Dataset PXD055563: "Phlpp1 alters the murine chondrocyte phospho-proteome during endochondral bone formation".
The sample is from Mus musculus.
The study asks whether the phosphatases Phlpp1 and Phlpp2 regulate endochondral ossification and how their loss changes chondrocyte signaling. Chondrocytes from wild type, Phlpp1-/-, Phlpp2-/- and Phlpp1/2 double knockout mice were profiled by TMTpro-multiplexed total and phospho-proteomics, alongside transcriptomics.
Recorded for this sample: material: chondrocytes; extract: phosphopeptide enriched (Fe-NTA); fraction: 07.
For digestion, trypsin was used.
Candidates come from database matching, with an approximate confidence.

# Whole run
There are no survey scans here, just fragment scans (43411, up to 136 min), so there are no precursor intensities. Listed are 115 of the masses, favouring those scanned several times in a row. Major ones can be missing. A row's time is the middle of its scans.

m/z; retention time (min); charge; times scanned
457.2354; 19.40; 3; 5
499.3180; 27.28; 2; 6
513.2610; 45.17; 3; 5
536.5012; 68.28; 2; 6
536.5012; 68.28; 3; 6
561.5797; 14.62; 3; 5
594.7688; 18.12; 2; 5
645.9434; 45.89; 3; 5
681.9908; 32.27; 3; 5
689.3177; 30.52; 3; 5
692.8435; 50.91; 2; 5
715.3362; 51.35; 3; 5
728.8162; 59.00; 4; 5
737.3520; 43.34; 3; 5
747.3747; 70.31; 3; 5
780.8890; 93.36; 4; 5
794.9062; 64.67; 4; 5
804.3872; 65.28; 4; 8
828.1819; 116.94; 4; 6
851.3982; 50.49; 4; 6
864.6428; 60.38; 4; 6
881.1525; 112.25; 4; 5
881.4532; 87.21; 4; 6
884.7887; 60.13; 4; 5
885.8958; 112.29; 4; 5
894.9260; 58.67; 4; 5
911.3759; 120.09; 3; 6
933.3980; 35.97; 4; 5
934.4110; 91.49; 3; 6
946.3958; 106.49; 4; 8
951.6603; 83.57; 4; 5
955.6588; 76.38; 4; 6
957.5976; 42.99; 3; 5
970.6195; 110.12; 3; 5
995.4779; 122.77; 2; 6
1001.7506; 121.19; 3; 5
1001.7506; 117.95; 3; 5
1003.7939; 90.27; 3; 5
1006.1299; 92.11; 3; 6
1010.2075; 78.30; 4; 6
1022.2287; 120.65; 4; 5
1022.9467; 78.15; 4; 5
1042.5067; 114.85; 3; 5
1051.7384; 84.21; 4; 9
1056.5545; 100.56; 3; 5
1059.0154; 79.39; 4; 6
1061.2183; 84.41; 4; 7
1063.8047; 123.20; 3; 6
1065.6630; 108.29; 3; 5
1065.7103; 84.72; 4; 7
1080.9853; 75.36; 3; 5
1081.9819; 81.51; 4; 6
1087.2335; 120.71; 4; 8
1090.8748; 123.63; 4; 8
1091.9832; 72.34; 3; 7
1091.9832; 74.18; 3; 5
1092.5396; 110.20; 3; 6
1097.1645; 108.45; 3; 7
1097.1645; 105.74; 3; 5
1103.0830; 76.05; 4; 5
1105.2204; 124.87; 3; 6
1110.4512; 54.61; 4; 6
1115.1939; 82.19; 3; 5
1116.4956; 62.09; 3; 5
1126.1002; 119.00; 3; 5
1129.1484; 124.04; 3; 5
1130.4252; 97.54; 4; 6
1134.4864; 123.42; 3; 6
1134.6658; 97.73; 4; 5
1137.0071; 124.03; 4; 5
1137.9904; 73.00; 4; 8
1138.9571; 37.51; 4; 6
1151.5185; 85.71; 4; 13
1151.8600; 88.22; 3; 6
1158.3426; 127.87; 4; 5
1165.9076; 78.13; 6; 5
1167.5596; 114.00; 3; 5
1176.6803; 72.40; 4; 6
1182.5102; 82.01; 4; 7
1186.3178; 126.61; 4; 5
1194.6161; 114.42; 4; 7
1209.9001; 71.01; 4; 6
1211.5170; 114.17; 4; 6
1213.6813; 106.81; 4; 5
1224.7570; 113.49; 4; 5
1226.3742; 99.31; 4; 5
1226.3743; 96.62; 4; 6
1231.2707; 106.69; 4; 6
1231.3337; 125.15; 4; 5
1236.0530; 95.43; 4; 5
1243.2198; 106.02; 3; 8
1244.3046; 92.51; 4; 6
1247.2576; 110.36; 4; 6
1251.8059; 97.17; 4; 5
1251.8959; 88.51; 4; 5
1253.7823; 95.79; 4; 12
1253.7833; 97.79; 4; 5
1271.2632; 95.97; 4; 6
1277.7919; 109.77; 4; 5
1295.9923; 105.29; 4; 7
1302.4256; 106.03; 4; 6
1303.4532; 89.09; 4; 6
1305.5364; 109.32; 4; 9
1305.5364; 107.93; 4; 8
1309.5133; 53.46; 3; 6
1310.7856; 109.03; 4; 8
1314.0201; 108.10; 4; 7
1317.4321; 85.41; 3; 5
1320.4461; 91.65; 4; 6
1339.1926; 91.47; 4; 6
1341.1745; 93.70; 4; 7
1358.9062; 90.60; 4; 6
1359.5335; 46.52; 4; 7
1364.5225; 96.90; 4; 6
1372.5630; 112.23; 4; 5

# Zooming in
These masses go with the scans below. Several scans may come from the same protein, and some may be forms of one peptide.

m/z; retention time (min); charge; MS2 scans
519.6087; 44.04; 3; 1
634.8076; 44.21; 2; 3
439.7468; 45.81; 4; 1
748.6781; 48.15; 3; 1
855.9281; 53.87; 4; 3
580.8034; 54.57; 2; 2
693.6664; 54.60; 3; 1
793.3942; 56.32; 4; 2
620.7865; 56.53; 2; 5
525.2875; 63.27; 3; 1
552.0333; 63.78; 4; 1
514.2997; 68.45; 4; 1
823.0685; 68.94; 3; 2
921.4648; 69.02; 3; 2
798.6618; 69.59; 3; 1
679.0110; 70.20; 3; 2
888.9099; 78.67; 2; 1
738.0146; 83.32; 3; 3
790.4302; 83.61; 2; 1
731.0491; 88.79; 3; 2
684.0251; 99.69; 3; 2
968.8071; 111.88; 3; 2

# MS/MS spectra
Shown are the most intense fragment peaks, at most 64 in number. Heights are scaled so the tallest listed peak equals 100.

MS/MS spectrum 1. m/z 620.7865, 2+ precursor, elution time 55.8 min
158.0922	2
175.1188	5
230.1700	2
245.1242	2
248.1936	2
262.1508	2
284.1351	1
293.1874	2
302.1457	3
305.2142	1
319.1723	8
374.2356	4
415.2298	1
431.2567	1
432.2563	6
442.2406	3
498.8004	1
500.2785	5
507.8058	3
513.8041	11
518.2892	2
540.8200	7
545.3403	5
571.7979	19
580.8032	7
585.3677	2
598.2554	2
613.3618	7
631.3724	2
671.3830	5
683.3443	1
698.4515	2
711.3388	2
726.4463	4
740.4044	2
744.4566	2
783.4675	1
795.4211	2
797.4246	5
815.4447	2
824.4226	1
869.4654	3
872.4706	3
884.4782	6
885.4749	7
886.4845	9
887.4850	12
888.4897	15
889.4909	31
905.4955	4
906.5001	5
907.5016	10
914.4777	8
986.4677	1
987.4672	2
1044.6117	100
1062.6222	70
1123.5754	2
Likeliest peptide: [TMTpro]-S[Phospho]GS[Phospho]IIGSR, probability 0.90
From: Serine/arginine-rich splicing factor 7 (Srsf7, Q8BL97)
Assignments: 158.0922 y1-NH3, 175.1188 y1, 245.1242 y2-NH3, 262.1508 y2, 302.1457 y3-NH3, 305.2142 tag ion, 319.1723 y3, 415.2298 y4-NH3, 431.2567 b2-H3PO4, 432.2563 y4, 545.3403 y5, 571.7979 parent-H3PO4++, 598.2554 b3-H3PO4, 671.3830 y7-H3PO4, 711.3388 b4-H3PO4, 824.4226 b5-H3PO4

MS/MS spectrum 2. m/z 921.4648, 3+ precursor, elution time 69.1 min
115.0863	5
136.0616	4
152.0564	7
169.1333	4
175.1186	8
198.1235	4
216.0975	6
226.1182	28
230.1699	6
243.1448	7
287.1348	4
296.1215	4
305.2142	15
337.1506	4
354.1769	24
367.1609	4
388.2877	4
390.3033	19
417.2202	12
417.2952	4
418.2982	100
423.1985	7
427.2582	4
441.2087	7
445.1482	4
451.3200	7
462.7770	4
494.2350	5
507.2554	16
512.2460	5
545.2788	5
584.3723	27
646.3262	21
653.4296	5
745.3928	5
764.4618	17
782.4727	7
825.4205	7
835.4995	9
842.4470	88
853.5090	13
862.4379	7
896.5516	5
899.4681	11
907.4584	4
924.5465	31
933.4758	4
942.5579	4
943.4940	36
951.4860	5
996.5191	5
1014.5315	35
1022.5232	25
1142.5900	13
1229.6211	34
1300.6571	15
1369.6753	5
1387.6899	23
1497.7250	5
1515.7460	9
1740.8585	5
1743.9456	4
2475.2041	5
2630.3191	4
Likeliest peptide: [TMTpro]-LPS[Phospho]PTAAPQQSASQATPVTQGQGR, probability 0.99
From: Synapsin-1 (Syn1, O88935)
Assignments: 175.1186 y1, 198.1235 int(PQ-CO), 216.0975 int(QS), 226.1182 int(PQ), 287.1348 int(QSA), 305.2142 tag ion, 354.1769 int(PQQ), 390.3033 a1, 417.2202 y4, 418.2982 b1, 441.2087 int(PQQS), 512.2460 int(PQQSA), 545.2788 y5, 584.3723 b3-H3PO4, 646.3262 y6, 745.3928 y7, 782.4727 b5-H3PO4, 825.4205 y8-NH3, 842.4470 y8, 853.5090 b6-H3PO4, 862.4379 b5-H2O, 924.5465 b7-H3PO4, 933.4758 b6-H2O, 943.4940 y9, 951.4860 b6, 996.5191 y10-H2O, 1014.5315 y10, 1022.5232 b7, 1142.5900 y11, 1229.6211 y12, 1300.6571 y13, 1369.6753 y14-H2O, 1387.6899 y14, 1515.7460 y15, 1740.8585 y17

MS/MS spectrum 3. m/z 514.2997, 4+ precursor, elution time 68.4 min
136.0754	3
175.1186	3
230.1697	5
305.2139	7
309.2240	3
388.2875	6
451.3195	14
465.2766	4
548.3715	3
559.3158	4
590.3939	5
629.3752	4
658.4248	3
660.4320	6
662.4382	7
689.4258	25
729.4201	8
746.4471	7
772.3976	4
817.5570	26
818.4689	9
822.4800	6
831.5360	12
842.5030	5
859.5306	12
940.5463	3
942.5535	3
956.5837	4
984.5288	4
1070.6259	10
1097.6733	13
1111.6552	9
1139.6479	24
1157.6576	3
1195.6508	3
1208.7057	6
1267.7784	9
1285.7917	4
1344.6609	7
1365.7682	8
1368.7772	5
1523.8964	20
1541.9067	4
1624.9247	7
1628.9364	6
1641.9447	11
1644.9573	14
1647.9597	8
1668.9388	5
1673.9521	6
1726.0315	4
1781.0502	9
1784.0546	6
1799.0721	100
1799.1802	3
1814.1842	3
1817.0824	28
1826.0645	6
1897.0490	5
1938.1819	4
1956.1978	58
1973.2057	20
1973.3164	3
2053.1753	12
Likeliest peptide: [TMTpro]-RLDGLPNS[Phospho]PIRK[TMTpro], probability 0.99
From: ATR-interacting protein (Atrip, Q8BMG1)
Assignments: 305.2139 tag ion, 451.3195 y1, 590.3939 y2-NH3, 689.4258 b3, 729.4201 b4-NH3, 746.4471 b4, 817.5570 y4, 831.5360 a5, 842.5030 b5-NH3, 859.5306 b5, 956.5837 b6, 1070.6259 b7, 1097.6733 y7-H3PO4, 1139.6479 b8-H3PO4, 1195.6508 y7, 1267.7784 y9-H3PO4, 1365.7682 y9

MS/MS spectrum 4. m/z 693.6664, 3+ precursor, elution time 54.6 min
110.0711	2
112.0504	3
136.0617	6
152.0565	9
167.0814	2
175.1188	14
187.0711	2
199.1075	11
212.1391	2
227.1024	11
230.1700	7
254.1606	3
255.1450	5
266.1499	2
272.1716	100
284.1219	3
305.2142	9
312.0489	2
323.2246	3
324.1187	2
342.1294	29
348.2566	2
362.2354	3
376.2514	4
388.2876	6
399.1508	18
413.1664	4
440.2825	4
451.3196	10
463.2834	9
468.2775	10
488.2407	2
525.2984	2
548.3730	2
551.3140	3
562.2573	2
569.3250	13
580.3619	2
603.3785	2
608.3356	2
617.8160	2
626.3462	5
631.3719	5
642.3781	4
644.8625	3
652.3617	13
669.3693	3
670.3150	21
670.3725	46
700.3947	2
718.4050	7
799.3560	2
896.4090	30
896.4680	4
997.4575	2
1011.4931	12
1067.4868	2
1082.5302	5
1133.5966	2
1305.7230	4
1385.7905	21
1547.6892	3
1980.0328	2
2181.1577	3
Likeliest peptide: [TMTpro]-YTTPEDATPEPGEDPR, probability 0.99
From: Guanine nucleotide-binding protein G(s) subunit alpha isoforms XLas (Gnas, Q6R0H7)
Assignments: 175.1188 y1, 187.0711 int(DA), 199.1075 int(TP), 227.1024 int(PE), 254.1606 y2-H2O, 255.1450 y2-NH3, 272.1716 y2, 284.1219 int(EPG), 305.2142 tag ion, 324.1187 int(PED-H2O), 342.1294 int(PED), 399.1508 int(PGED), 413.1664 int(PEDA), 440.2825 a1, 468.2775 b1, 551.3140 b2-H2O, 569.3250 b2, 642.3781 a3, 652.3617 b3-H2O, 670.3150 y6, 670.3725 b3, 799.3560 y7, 896.4090 y8, 896.4680 b5, 997.4575 y9, 1011.4931 b6, 1082.5302 b7

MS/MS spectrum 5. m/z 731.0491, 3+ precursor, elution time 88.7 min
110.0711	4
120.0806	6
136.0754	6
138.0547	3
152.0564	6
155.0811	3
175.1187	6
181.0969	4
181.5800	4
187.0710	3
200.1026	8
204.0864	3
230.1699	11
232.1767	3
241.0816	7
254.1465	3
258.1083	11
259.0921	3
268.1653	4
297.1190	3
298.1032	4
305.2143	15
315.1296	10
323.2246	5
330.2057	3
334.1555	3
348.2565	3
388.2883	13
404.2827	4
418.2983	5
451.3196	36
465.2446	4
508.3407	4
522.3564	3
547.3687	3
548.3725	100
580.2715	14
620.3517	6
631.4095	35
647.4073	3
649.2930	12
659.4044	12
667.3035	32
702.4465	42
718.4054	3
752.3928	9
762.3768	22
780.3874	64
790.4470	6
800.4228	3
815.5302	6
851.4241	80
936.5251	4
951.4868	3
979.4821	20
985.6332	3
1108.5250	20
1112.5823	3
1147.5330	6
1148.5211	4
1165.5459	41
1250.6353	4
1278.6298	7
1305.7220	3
Likeliest peptide: [TMTpro]-C[Carbamidomethyl]DSLAQEGLLAT[Phospho]PK[TMTpro], probability 0.99
From: Chromosome alignment-maintaining phosphoprotein 1 (Champ1, Q8K327)
Assignments: 187.0710 int(EG), 200.1026 int(AQ), 258.1083 int(QE), 297.1190 int(QEG-H2O), 305.2143 tag ion, 315.1296 int(QEG), 451.3196 y1, 465.2446 b1, 548.3725 y2, 580.2715 b2, 631.4095 y3-H3PO4, 649.2930 b3-H2O, 667.3035 b3, 702.4465 y4-H3PO4, 752.3928 a4, 762.3768 b4-H2O, 780.3874 b4, 800.4228 y4, 815.5302 y5-H3PO4, 851.4241 b5, 951.4868 a6, 979.4821 b6, 985.6332 y7-H3PO4, 1108.5250 b7, 1147.5330 b8-H2O, 1148.5211 b8-NH3, 1165.5459 b8, 1250.6353 a9, 1278.6298 b9

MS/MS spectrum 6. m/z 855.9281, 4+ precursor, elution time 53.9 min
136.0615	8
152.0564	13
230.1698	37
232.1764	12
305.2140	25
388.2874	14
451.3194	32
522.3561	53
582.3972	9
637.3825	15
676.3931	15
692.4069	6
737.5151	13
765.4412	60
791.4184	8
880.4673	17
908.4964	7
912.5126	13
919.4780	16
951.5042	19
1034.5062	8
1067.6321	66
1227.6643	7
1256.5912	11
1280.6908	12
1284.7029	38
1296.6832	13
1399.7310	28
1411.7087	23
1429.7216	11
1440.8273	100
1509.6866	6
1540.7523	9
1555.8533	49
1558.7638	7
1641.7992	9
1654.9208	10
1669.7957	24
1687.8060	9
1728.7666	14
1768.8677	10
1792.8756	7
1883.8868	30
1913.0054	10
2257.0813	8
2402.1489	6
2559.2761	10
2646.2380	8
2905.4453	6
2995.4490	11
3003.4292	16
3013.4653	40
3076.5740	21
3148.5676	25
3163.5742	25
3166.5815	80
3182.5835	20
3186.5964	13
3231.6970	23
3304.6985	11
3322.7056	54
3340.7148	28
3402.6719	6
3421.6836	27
Likeliest peptide: not identified

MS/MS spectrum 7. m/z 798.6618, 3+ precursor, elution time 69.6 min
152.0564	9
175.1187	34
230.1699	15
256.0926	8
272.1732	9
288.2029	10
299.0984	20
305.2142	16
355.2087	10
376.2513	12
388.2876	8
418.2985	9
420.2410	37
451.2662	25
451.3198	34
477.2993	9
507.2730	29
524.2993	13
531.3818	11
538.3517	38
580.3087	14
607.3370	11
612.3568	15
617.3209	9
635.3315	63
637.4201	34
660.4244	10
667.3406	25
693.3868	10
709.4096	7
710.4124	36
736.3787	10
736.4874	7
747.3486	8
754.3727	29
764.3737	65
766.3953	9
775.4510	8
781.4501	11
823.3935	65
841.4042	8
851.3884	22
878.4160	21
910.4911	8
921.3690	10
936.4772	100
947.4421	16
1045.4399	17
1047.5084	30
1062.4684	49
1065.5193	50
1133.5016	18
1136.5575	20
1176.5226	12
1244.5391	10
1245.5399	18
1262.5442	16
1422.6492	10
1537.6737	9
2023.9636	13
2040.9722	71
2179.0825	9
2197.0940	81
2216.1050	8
Likeliest peptide: [TMTpro]-DSQENS[Phospho]DAELS[Phospho]SSEYIR, probability 0.95
From: Chromosome alignment-maintaining phosphoprotein 1 (Champ1, Q8K327)
Assignments: 175.1187 y1, 288.2029 y2, 305.2142 tag ion, 420.2410 b1, 451.2662 y3, 507.2730 b2, 580.3087 y4, 607.3370 a3, 617.3209 b3-H2O, 635.3315 b3, 667.3406 y5, 736.3787 a4, 747.3486 b4-NH3, 754.3727 y6, 764.3737 b4, 823.3935 y7-H3PO4, 878.4160 b5, 921.3690 y7, 936.4772 y8-H3PO4, 947.4421 b6-H3PO4, 1062.4684 b7-H3PO4, 1065.5193 y9-H3PO4, 1133.5016 b8-H3PO4, 1136.5575 y10-H3PO4, 1262.5442 b9-H3PO4

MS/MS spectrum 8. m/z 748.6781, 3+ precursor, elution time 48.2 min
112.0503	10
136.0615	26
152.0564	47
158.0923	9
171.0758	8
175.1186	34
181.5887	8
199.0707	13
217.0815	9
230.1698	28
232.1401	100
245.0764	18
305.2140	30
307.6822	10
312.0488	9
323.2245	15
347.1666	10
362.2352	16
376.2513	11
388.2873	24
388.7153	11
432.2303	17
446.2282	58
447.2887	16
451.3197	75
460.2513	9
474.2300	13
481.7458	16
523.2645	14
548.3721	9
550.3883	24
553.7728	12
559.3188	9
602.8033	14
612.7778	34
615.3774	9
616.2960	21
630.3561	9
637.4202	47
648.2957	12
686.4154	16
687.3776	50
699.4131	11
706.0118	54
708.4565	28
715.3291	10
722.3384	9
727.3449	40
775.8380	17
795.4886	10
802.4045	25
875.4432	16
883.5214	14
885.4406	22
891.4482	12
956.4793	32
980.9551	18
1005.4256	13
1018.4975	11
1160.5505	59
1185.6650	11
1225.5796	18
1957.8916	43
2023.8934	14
Likeliest peptide: [TMTpro]-RDAEDAM[Oxidation]DAM[Oxidation]DGAVLDGR, probability 0.99
From: Serine/arginine-rich splicing factor 2 (Srsf2, Q62093)
Assignments: 158.0923 y1-NH3, 175.1186 y1, 232.1401 y2, 305.2140 tag ion, 347.1666 y3, 388.7153 b4++, 446.2282 b5++, 460.2513 y4, 481.7458 b6++, 559.3188 y5, 612.7778 b8++, 630.3561 y6, 648.2957 b9++, 687.3776 y7, 727.3449 parent-CH4SO+++, 802.4045 y8, 885.4406 y9-CH4SO, 891.4482 b5, 956.4793 y10-CH4SO, 1160.5505 b8-CH4SO

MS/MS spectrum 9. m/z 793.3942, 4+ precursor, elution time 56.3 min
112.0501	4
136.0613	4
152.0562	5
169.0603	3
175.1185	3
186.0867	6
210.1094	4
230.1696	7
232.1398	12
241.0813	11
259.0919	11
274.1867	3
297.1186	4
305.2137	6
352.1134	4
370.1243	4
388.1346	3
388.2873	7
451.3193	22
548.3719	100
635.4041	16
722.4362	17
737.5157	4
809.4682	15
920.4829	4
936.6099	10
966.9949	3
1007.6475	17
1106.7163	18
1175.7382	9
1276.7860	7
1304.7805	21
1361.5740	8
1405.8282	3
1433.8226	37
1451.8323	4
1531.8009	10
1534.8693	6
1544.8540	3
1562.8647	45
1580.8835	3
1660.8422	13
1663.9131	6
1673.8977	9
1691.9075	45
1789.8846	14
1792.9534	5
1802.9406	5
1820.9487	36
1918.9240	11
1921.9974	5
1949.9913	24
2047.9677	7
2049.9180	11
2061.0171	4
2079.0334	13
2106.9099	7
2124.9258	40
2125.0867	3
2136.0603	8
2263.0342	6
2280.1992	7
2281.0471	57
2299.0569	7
Likeliest peptide: [TMTpro]-K[TMTpro]AQAVS[Phospho]EEEEEEEGQSSSPK[TMTpro], probability 0.99
From: ATP-dependent RNA helicase DDX24 (Ddx24, Q9ESV0)
Assignments: 186.0867 int(GQ), 241.0813 int(EE-H2O), 259.0919 int(EE), 305.2137 tag ion, 370.1243 int(EEE-H2O), 388.1346 int(EEE), 451.3193 y1, 548.3719 y2, 635.4041 y3, 722.4362 y4, 737.5157 b1, 809.4682 y5, 936.6099 b3, 1007.6475 b4, 1106.7163 b5, 1175.7382 b6-H3PO4, 1304.7805 b7-H3PO4, 1433.8226 b8-H3PO4, 1531.8009 b8, 1562.8647 b9-H3PO4, 1660.8422 b9, 1691.9075 b10-H3PO4, 1789.8846 b10, 1820.9487 b11-H3PO4, 1918.9240 b11, 1949.9913 b12-H3PO4, 2047.9677 b12, 2079.0334 b13-H3PO4, 2136.0603 b14-H3PO4

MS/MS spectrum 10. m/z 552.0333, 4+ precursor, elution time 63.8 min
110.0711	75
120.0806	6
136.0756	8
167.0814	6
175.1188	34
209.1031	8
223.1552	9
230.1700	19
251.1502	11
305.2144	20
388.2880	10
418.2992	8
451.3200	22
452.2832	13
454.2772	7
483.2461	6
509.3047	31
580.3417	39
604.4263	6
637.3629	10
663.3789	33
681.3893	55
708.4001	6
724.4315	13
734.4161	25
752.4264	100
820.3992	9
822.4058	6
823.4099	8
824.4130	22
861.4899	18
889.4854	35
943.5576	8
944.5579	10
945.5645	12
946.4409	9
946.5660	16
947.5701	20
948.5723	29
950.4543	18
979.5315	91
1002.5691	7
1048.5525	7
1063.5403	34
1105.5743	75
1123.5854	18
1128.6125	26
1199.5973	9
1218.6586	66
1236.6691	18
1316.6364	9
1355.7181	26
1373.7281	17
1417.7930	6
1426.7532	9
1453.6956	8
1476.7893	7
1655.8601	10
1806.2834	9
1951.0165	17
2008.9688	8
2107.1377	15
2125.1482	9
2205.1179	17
Likeliest peptide: [TMTpro]-FGATAHLGS[Phospho]PC[Carbamidomethyl]K[TMTpro]DR, probability 0.99
From: ATP-dependent RNA helicase DDX24 (Ddx24, Q9ESV0)
Assignments: 110.0711 immonium H, 120.0806 immonium F, 175.1188 y1, 209.1031 int(AH), 223.1552 int(HL-CO), 251.1502 int(HL), 305.2144 tag ion, 452.2832 b1, 509.3047 b2, 580.3417 b3, 663.3789 b4-H2O, 681.3893 b4, 724.4315 a5, 734.4161 b5-H2O, 752.4264 b5, 861.4899 a6, 889.4854 b6, 979.5315 y5, 1002.5691 b7, 1048.5525 y6-H3PO4, 1105.5743 y7-H3PO4, 1128.6125 b9-H3PO4, 1218.6586 y8-H3PO4, 1316.6364 y8, 1355.7181 y9-H3PO4, 1426.7532 y10-H3PO4, 1453.6956 y9, 1655.8601 y13-H3PO4, 2205.1179 parent

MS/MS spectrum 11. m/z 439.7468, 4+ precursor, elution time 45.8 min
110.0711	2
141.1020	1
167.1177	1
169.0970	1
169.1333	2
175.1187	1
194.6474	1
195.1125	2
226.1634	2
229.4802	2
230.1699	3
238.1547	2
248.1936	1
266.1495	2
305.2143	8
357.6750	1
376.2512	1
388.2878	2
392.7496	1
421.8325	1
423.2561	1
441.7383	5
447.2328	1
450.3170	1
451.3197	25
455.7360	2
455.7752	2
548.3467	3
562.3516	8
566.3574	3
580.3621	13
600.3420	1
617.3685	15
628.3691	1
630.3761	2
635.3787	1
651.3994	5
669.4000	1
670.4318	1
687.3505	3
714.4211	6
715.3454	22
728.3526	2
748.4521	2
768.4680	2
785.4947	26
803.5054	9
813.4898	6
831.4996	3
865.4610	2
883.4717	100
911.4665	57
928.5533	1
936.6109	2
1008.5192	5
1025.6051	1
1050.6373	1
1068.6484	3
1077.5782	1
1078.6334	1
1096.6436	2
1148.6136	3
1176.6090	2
Likeliest peptide: [TMTpro]-SRS[Phospho]PVPPAEK[TMTpro], probability 0.98
From: Nuclear receptor corepressor 2 (Ncor2, Q9WU42)
Assignments: 141.1020 int(PA-CO), 167.1177 int(PP-CO), 169.0970 int(PA), 195.1125 int(PP), 226.1634 y1++, 266.1495 int(PPA), 305.2143 tag ion, 423.2561 y5++, 447.2328 b5-H2O++, 451.3197 y1, 455.7752 b6-H3PO4++, 548.3467 b2, 562.3516 y2-H2O, 580.3621 y2, 617.3685 b3-H3PO4, 651.3994 y3, 687.3505 a3, 714.4211 b4-H3PO4, 715.3454 b3, 748.4521 y4, 813.4898 b5-H3PO4, 883.4717 a5, 911.4665 b5, 1008.5192 b6, 1078.6334 b8-H3PO4, 1148.6136 a8, 1176.6090 b8

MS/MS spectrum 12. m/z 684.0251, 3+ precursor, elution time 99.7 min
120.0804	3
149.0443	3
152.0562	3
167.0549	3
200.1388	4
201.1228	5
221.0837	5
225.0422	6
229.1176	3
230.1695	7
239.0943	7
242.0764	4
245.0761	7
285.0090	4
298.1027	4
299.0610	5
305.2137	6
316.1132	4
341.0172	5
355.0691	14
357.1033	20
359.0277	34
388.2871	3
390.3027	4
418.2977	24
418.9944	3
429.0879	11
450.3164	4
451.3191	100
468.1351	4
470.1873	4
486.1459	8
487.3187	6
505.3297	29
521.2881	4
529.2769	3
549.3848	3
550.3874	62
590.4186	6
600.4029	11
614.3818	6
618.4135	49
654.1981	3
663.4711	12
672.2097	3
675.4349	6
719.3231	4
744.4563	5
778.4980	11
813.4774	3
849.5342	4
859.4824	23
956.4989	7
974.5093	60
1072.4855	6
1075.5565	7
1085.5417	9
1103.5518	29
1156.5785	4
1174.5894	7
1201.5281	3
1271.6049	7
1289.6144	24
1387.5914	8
Likeliest peptide: [TMTpro]-LSLGS[Phospho]DDEADLVK[TMTpro], probability 0.99
From: Cortactin-binding protein 2 (Cttnbp2, B9EJA2)
Assignments: 201.1228 int(SL), 229.1176 int(DL), 245.0761 int(DE), 298.1027 int(DEA-H2O), 305.2137 tag ion, 316.1132 int(DEA), 390.3027 a1, 418.2977 b1, 451.3191 y1, 487.3187 b2-H2O, 505.3297 b2, 550.3874 y2, 590.4186 a3, 600.4029 b3-H2O, 618.4135 b3, 663.4711 y3, 675.4349 b4, 744.4563 b5-H3PO4, 778.4980 y4, 849.5342 y5, 859.4824 b6-H3PO4, 974.5093 b7-H3PO4, 1072.4855 b7, 1103.5518 b8-H3PO4, 1174.5894 b9-H3PO4, 1201.5281 b8, 1289.6144 b10-H3PO4, 1387.5914 b10

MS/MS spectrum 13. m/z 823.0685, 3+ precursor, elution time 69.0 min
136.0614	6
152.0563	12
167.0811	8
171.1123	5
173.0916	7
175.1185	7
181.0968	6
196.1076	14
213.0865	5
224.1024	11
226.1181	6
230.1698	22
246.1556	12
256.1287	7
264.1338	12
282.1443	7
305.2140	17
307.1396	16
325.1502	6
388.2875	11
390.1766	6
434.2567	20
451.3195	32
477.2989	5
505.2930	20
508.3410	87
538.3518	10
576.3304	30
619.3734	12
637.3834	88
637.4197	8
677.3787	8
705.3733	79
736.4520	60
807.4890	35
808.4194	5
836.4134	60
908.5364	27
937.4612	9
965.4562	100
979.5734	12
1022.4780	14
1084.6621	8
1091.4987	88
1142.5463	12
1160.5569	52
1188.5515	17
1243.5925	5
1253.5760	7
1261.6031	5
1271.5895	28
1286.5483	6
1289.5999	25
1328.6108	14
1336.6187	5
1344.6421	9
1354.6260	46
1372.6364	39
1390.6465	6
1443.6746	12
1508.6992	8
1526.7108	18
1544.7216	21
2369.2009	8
Likeliest peptide: [TMTpro]-EAAEMEGS[Phospho]PTTATAVEGK[TMTpro], probability 0.95
From: Guanine nucleotide-binding protein G(s) subunit alpha isoforms XLas (Gnas, Q6R0H7)
Assignments: 171.1123 int(AV), 173.0916 int(TA), 305.2140 tag ion, 434.2567 b1, 451.3195 y1, 477.2989 a2, 505.2930 b2, 508.3410 y2, 576.3304 b3, 619.3734 y3-H2O, 637.3834 y3, 677.3787 a4, 705.3733 b4, 736.4520 y4, 807.4890 y5, 808.4194 a5, 836.4134 b5, 908.5364 y6, 937.4612 a6, 965.4562 b6, 979.5734 y7, 1022.4780 b7, 1091.4987 b8-H3PO4, 1188.5515 b9-H3PO4, 1289.5999 b10-H3PO4, 1390.6465 b11-H3PO4

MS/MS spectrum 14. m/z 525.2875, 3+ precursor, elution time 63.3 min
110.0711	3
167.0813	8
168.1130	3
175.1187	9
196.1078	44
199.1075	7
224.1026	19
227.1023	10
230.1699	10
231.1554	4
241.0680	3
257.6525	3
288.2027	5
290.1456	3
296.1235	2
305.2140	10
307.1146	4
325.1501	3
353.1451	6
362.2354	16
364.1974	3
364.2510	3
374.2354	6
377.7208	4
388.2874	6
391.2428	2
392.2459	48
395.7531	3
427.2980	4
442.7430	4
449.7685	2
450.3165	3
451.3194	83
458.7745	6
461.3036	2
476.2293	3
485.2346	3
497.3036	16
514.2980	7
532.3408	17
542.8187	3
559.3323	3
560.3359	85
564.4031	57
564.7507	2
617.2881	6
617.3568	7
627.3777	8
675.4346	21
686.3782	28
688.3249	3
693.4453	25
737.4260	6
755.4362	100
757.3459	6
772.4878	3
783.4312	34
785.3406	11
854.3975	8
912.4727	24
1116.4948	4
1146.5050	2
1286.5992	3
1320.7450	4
Likeliest peptide: [TMTpro]-SPAGS[Phospho]PELK[TMTpro], probability 0.99
From: Chromosome alignment-maintaining phosphoprotein 1 (Champ1, Q8K327)
Assignments: 199.1075 int(PE-CO), 227.1023 int(PE), 305.2140 tag ion, 364.2510 a1, 392.2459 b1, 395.7531 y4++, 451.3194 y1, 458.7745 y6-H3PO4++, 461.3036 a2, 532.3408 a3, 542.8187 y8-H3PO4++, 560.3359 b3, 564.4031 y2, 617.3568 b4, 675.4346 y3-H2O, 686.3782 b5-H3PO4, 693.4453 y3, 772.4878 y4-H2O, 783.4312 b6-H3PO4, 912.4727 b7-H3PO4

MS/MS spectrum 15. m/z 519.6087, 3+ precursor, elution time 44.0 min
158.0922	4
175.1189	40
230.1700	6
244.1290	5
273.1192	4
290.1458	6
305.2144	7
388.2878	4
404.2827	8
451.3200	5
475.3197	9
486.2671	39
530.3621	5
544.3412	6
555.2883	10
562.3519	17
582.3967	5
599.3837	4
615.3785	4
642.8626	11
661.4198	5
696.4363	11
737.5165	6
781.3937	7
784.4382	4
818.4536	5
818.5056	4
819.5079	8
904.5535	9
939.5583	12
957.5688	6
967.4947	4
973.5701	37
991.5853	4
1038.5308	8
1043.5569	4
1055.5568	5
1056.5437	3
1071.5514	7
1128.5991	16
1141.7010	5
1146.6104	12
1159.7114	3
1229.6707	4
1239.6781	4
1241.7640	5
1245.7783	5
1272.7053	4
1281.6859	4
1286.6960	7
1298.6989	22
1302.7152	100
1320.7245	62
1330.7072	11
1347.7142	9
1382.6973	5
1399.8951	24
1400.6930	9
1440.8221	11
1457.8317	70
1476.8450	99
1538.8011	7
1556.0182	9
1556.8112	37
Likeliest peptide: [TMTpro]-VASVSRS[Phospho]PVDR, probability 0.95
From: Centromere protein C (Cenpc, P49452)
Assignments: 158.0922 y1-NH3, 175.1189 y1, 273.1192 y2-NH3, 290.1458 y2, 305.2144 tag ion, 404.2827 b1, 475.3197 b2, 486.2671 y4, 544.3412 b3-H2O, 555.2883 y5-H3PO4, 562.3519 b3, 642.8626 b10-H3PO4++, 661.4198 b4, 904.5535 b6, 973.5701 b7-H3PO4, 1043.5569 a7, 1055.5568 y10-H3PO4, 1071.5514 b7, 1382.6973 b10, 1556.8112 parent

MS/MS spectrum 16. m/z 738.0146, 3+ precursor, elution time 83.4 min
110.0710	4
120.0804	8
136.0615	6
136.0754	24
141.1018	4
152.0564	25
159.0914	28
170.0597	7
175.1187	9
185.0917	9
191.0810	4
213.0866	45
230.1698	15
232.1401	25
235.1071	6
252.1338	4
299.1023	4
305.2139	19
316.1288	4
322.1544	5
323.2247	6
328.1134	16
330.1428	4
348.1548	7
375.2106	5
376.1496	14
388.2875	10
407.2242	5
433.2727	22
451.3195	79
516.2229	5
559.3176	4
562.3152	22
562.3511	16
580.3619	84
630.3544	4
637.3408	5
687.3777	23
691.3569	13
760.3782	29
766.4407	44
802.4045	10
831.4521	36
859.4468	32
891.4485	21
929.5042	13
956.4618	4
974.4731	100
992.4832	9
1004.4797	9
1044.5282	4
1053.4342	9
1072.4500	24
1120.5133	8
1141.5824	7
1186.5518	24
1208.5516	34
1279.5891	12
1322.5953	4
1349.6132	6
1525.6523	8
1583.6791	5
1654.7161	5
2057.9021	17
Against scan 8, this peptide measures about 31.99 Da lighter. Recurring here: scan 8's b5, y1, y2, y5, y6, y7 and y8.
Likeliest peptide: [TMTpro]-RDAEDAMDAMDGAVLDGR, probability 0.99
From: Serine/arginine-rich splicing factor 2 (Srsf2, Q62093)
Assignments: 175.1187 y1, 232.1401 y2, 305.2139 tag ion, 330.1428 y3-NH3, 559.3176 y5, 630.3544 y6, 687.3777 y7, 802.4045 y8, 891.4485 b5, 1004.4797 y10, 1208.5516 b8, 1279.5891 b9, 1525.6523 b11

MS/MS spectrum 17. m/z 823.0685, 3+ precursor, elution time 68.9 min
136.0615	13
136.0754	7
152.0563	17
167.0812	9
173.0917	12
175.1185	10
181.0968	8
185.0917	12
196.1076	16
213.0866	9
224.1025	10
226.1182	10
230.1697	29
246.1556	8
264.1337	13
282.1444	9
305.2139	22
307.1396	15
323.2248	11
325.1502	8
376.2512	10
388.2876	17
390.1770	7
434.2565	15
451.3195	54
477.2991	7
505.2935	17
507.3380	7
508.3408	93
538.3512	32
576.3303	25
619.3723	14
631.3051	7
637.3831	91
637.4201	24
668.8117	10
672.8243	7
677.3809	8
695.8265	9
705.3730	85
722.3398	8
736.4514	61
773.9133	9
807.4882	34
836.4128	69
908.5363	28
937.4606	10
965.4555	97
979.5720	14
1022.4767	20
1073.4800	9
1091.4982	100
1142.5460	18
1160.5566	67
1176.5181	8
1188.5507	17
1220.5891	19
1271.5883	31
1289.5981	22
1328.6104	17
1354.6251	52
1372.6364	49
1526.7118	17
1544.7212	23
The same precursor as scan 13 and at about the same time. Shared peaks include that scan's b7, y1, y2, y3, y4, y5, y6 and y7.
Likeliest peptide: [TMTpro]-EAAEMEGS[Phospho]PTTATAVEGK[TMTpro], probability 0.95
From: Guanine nucleotide-binding protein G(s) subunit alpha isoforms XLas (Gnas, Q6R0H7)
Assignments: 173.0917 int(TA), 305.2139 tag ion, 434.2565 b1, 451.3195 y1, 477.2991 a2, 505.2935 b2, 508.3408 y2, 576.3303 b3, 619.3723 y3-H2O, 637.3831 y3, 677.3809 a4, 705.3730 b4, 736.4514 y4, 807.4882 y5, 836.4128 b5, 908.5363 y6, 937.4606 a6, 965.4555 b6, 979.5720 y7, 1022.4767 b7, 1091.4982 b8-H3PO4, 1188.5507 b9-H3PO4, 1289.5981 b10-H3PO4

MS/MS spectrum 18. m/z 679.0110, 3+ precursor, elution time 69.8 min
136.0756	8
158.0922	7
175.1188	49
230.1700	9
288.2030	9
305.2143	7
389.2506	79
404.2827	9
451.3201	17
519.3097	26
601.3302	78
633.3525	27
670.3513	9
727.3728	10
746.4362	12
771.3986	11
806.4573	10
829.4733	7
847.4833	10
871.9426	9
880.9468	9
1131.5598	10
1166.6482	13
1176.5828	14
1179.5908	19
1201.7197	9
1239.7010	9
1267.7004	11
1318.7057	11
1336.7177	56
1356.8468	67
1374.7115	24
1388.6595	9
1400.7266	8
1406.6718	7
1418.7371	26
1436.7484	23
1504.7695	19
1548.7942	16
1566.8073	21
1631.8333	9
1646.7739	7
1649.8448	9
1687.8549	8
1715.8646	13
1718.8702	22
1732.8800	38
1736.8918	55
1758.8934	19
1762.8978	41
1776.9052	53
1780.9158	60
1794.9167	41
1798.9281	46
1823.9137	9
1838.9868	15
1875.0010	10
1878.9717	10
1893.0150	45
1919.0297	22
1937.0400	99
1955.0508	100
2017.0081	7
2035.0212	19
Likeliest peptide: [TMTpro]-VDNLTYRTS[Phospho]PDTLR, probability 0.98
From: Serine/arginine-rich splicing factor 2 (Srsf2, Q62093)
Assignments: 136.0756 immonium Y, 158.0922 y1-NH3, 175.1188 y1, 288.2030 y2, 305.2143 tag ion, 389.2506 y3, 404.2827 b1, 519.3097 b2, 601.3302 y5, 633.3525 b3, 670.3513 y6-H3PO4, 746.4362 b4, 771.3986 y7-H3PO4, 829.4733 b5-H2O, 847.4833 b5, 1166.6482 b7, 1239.7010 a8, 1267.7004 b8, 1336.7177 b9-H3PO4, 1418.7371 y12-H3PO4, 1548.7942 b11-H3PO4, 1646.7739 b11, 1649.8448 b12-H3PO4, 2035.0212 parent

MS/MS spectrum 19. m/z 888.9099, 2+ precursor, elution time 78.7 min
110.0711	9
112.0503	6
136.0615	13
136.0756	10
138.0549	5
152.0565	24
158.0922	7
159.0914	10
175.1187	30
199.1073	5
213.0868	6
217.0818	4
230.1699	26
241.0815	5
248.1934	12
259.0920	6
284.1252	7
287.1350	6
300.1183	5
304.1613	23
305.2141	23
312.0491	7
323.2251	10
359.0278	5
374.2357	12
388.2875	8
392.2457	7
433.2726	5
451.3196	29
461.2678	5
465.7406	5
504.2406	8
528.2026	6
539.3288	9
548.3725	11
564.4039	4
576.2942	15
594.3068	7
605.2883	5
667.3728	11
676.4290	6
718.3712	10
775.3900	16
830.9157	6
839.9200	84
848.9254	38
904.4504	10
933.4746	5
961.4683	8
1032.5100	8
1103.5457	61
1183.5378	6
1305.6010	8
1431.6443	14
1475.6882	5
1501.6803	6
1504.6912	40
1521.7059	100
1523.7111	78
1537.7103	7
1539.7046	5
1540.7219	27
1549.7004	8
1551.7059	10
Likeliest peptide: [TMTpro]-S[Phospho]SDAQWLTAEER, probability 0.65 / [TMTpro]-SS[Phospho]DAQWLTAEER, probability 0.35
From: Pterin-4-alpha-carbinolamine dehydratase 2 (Pcbd2, Q9CZL5)
Assignments, assuming the first: 158.0922 y1-NH3, 159.0914 immonium W, 175.1187 y1, 287.1350 y2-NH3, 304.1613 y2, 305.2141 tag ion, 461.2678 b2-H3PO4, 504.2406 y4, 576.2942 b3-H3PO4, 605.2883 y5, 718.3712 y6, 775.3900 b5-H3PO4, 839.9200 parent-H3PO4++, 904.4504 y7, 961.4683 b6-H3PO4, 1032.5100 y8, 1103.5457 y9, 1305.6010 y11

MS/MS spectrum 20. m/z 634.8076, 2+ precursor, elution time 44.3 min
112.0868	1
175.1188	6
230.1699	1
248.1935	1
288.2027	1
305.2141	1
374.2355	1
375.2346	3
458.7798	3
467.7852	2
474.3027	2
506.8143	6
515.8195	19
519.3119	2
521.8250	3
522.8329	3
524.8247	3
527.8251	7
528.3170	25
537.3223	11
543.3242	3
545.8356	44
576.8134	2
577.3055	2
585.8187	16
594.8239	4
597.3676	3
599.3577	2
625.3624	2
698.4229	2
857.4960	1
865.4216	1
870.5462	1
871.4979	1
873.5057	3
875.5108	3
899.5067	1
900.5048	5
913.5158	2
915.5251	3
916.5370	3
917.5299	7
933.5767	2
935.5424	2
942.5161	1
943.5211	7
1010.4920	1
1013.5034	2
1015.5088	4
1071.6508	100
Likeliest peptide: [TMTpro]-S[Phospho]RS[Phospho]VSLR, probability 0.90
From: Serine/arginine-rich splicing factor 7 (Srsf7, Q8BL97)
Assignments: 112.0868 immonium R-NH3, 175.1188 y1, 288.2027 y2, 305.2141 tag ion, 375.2346 y3, 474.3027 y4, 543.3242 y5-H3PO4, 585.8187 parent-H3PO4++

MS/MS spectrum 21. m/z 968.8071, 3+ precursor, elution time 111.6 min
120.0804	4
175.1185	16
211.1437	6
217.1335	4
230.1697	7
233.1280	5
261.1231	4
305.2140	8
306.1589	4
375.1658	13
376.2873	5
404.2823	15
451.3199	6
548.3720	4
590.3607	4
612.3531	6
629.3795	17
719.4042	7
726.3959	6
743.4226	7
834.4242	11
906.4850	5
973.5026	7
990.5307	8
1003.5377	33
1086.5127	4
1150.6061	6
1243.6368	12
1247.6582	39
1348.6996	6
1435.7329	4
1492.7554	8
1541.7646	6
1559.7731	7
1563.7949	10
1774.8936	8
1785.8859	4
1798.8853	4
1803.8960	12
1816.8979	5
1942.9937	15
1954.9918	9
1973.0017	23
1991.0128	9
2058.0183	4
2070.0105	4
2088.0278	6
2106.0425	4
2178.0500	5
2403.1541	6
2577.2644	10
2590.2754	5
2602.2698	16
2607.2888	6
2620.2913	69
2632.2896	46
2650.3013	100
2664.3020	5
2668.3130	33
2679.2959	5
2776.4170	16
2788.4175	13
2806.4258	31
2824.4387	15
Likeliest peptide: [TMTpro]-VWEDRPSS[Phospho]AGSTPFPYNPLIMR, probability 0.55 / [TMTpro]-VWEDRPS[Phospho]SAGSTPFPYNPLIMR, probability 0.40
From: Nuclear receptor corepressor 2 (Ncor2, Q9WU42)
Assignments, assuming the first: 120.0804 immonium F, 175.1185 y1, 211.1437 int(PL), 233.1280 int(PY-CO), 261.1231 int(PY), 305.2140 tag ion, 306.1589 y2, 375.1658 int(PYN), 376.2873 a1, 404.2823 b1, 590.3607 b2, 612.3531 y5-NH3, 629.3795 y5, 719.4042 b3, 726.3959 y6-NH3, 743.4226 y6, 834.4242 b4, 906.4850 y7, 973.5026 b5-NH3, 990.5307 b5, 1003.5377 y8, 1150.6061 y9, 1243.6368 b8-H3PO4, 1247.6582 y10, 1348.6996 y11, 1435.7329 y12, 1492.7554 y13, 1559.7731 b12-H3PO4, 1563.7949 y14, 1803.8960 b14-H3PO4, 1816.8979 y17-H3PO4, 1973.0017 y18-H3PO4, 2088.0278 y19-H3PO4, 2178.0500 b17-H3PO4, 2403.1541 y21-H3PO4

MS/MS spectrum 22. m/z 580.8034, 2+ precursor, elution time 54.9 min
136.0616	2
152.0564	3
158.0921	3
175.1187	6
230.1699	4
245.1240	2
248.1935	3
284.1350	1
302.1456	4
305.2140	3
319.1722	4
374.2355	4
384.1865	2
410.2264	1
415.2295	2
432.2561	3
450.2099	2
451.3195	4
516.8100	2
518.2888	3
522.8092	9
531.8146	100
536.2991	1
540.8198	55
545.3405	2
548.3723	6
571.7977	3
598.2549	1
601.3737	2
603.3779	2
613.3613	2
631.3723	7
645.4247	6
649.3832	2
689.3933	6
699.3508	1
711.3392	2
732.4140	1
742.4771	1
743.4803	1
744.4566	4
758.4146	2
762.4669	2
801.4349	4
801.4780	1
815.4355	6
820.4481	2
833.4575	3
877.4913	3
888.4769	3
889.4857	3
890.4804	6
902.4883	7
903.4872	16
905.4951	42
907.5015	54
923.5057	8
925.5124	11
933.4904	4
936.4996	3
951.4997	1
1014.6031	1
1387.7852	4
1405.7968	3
Relative to scan 1, this peptide measures about 79.97 Da lighter. Recurring here: scan 1's y1, y3, y4 and y5.
Likeliest peptide: [TMTpro]-S[Phospho]GSIIGSR, probability 0.99
From: Serine/arginine-rich splicing factor 7 (Srsf7, Q8BL97)
Assignments: 158.0921 y1-NH3, 175.1187 y1, 245.1240 y2-NH3, 302.1456 y3-NH3, 305.2140 tag ion, 319.1722 y3, 415.2295 y4-NH3, 432.2561 y4, 518.2888 b3-H3PO4, 531.8146 parent-H3PO4++, 545.3405 y5, 571.7977 parent-H2O++, 598.2549 b3-H2O, 631.3723 b4-H3PO4, 689.3933 y7, 711.3392 b4-H2O, 744.4566 b5-H3PO4, 801.4780 b6-H3PO4

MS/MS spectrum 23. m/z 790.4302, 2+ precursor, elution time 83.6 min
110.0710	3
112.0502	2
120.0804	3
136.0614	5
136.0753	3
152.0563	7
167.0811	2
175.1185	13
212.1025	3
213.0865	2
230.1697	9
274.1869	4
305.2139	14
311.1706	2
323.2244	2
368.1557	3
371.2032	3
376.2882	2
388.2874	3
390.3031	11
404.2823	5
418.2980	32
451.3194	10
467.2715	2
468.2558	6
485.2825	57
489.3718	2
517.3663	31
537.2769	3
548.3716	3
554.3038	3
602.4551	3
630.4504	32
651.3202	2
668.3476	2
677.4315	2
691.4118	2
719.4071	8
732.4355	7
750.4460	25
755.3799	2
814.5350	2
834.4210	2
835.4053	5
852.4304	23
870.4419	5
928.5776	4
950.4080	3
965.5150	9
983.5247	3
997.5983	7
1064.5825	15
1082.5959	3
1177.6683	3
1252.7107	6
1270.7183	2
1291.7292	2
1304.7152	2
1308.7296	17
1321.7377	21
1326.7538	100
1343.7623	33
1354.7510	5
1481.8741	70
Likeliest peptide: [TMTpro]-LVLPSNS[Phospho]PNVR, probability 0.99
From: Centromere protein C (Cenpc, P49452)
Assignments: 175.1185 y1, 274.1869 y2, 305.2139 tag ion, 311.1706 int(PNV), 371.2032 y3-NH3, 390.3031 a1, 418.2980 b1, 467.2715 y4-H2O, 468.2558 y4-NH3, 485.2825 y4, 489.3718 a2, 517.3663 b2, 554.3038 y5-H3PO4, 602.4551 a3, 630.4504 b3, 668.3476 y6-H3PO4, 755.3799 y7-H3PO4, 814.5350 b5, 852.4304 y8-H3PO4, 928.5776 b6, 950.4080 y8, 965.5150 y9-H3PO4, 997.5983 b7-H3PO4, 1064.5825 y10-H3PO4

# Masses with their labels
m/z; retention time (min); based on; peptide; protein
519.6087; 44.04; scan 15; [TMTpro]-VASVSRS[Phospho]PVDR; Cenpc
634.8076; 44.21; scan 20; [TMTpro]-S[Phospho]RS[Phospho]VSLR; Srsf7
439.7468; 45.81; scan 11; [TMTpro]-SRS[Phospho]PVPPAEK[TMTpro]; Ncor2
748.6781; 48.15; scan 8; [TMTpro]-RDAEDAM[Oxidation]DAM[Oxidation]DGAVLDGR; Srsf2
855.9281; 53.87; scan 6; unlabelled; -
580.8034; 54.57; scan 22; [TMTpro]-S[Phospho]GSIIGSR; Srsf7
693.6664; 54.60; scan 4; [TMTpro]-YTTPEDATPEPGEDPR; Gnas
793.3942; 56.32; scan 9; [TMTpro]-K[TMTpro]AQAVS[Phospho]EEEEEEEGQSSSPK[TMTpro]; Ddx24
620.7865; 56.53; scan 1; [TMTpro]-S[Phospho]GS[Phospho]IIGSR; Srsf7
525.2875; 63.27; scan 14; [TMTpro]-SPAGS[Phospho]PELK[TMTpro]; Champ1
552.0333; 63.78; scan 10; [TMTpro]-FGATAHLGS[Phospho]PC[Carbamidomethyl]K[TMTpro]DR; Ddx24
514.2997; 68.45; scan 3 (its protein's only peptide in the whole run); [TMTpro]-RLDGLPNS[Phospho]PIRK[TMTpro]; Atrip (rests on one peptide)
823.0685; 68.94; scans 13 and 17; [TMTpro]-EAAEMEGS[Phospho]PTTATAVEGK[TMTpro]; Gnas
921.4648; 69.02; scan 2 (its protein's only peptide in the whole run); [TMTpro]-LPS[Phospho]PTAAPQQSASQATPVTQGQGR; Syn1 (rests on one peptide)
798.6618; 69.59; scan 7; [TMTpro]-DSQENS[Phospho]DAELS[Phospho]SSEYIR; Champ1
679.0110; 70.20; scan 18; [TMTpro]-VDNLTYRTS[Phospho]PDTLR; Srsf2
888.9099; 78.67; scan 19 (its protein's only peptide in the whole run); [TMTpro]-S[Phospho]SDAQWLTAEER (site uncertain); Pcbd2 (rests on one peptide)
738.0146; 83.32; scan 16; [TMTpro]-RDAEDAMDAMDGAVLDGR; Srsf2
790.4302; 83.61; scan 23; [TMTpro]-LVLPSNS[Phospho]PNVR; Cenpc
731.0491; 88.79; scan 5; [TMTpro]-C[Carbamidomethyl]DSLAQEGLLAT[Phospho]PK[TMTpro]; Champ1
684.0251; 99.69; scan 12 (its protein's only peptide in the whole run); [TMTpro]-LSLGS[Phospho]DDEADLVK[TMTpro]; Cttnbp2 (rests on one peptide)
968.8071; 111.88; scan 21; [TMTpro]-VWEDRPSS[Phospho]AGSTPFPYNPLIMR (site uncertain); Ncor2

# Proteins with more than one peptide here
- Scans 1, 20 and 22: 2 peptides of Serine/arginine-rich splicing factor 7 (Srsf7, Q8BL97). These scans cover residues 192-198 and 210-217 of its 267 residues.
- Scans 4, 13 and 17: 2 peptides of Guanine nucleotide-binding protein G(s) subunit alpha isoforms XLas (Gnas, Q6R0H7). These scans cover residues 360-377 and 1057-1072 of its 1133 residues.
- Scans 5, 7 and 14: 3 peptides of Chromosome alignment-maintaining phosphoprotein 1 (Champ1, Q8K327). These scans cover residues 421-429, 582-595 and 612-628 of its 802 residues.
- Scans 8, 16 and 18: 2 peptides of Serine/arginine-rich splicing factor 2 (Srsf2, Q62093). These scans cover residues 18-31 and 66-83 of its 221 residues.
- Scans 9 and 10: 2 peptides of ATP-dependent RNA helicase DDX24 (Ddx24, Q9ESV0). These scans cover residues 75-94 and 280-293 of its 857 residues.
- Scans 11 and 21: 2 peptides of Nuclear receptor corepressor 2 (Ncor2, Q9WU42). These scans cover residues 1021-1030 and 2404-2425 of its 2472 residues.
- Scans 15 and 23: 2 peptides of Centromere protein C (Cenpc, P49452). These scans cover residues 152-162 and 693-703 of its 906 residues.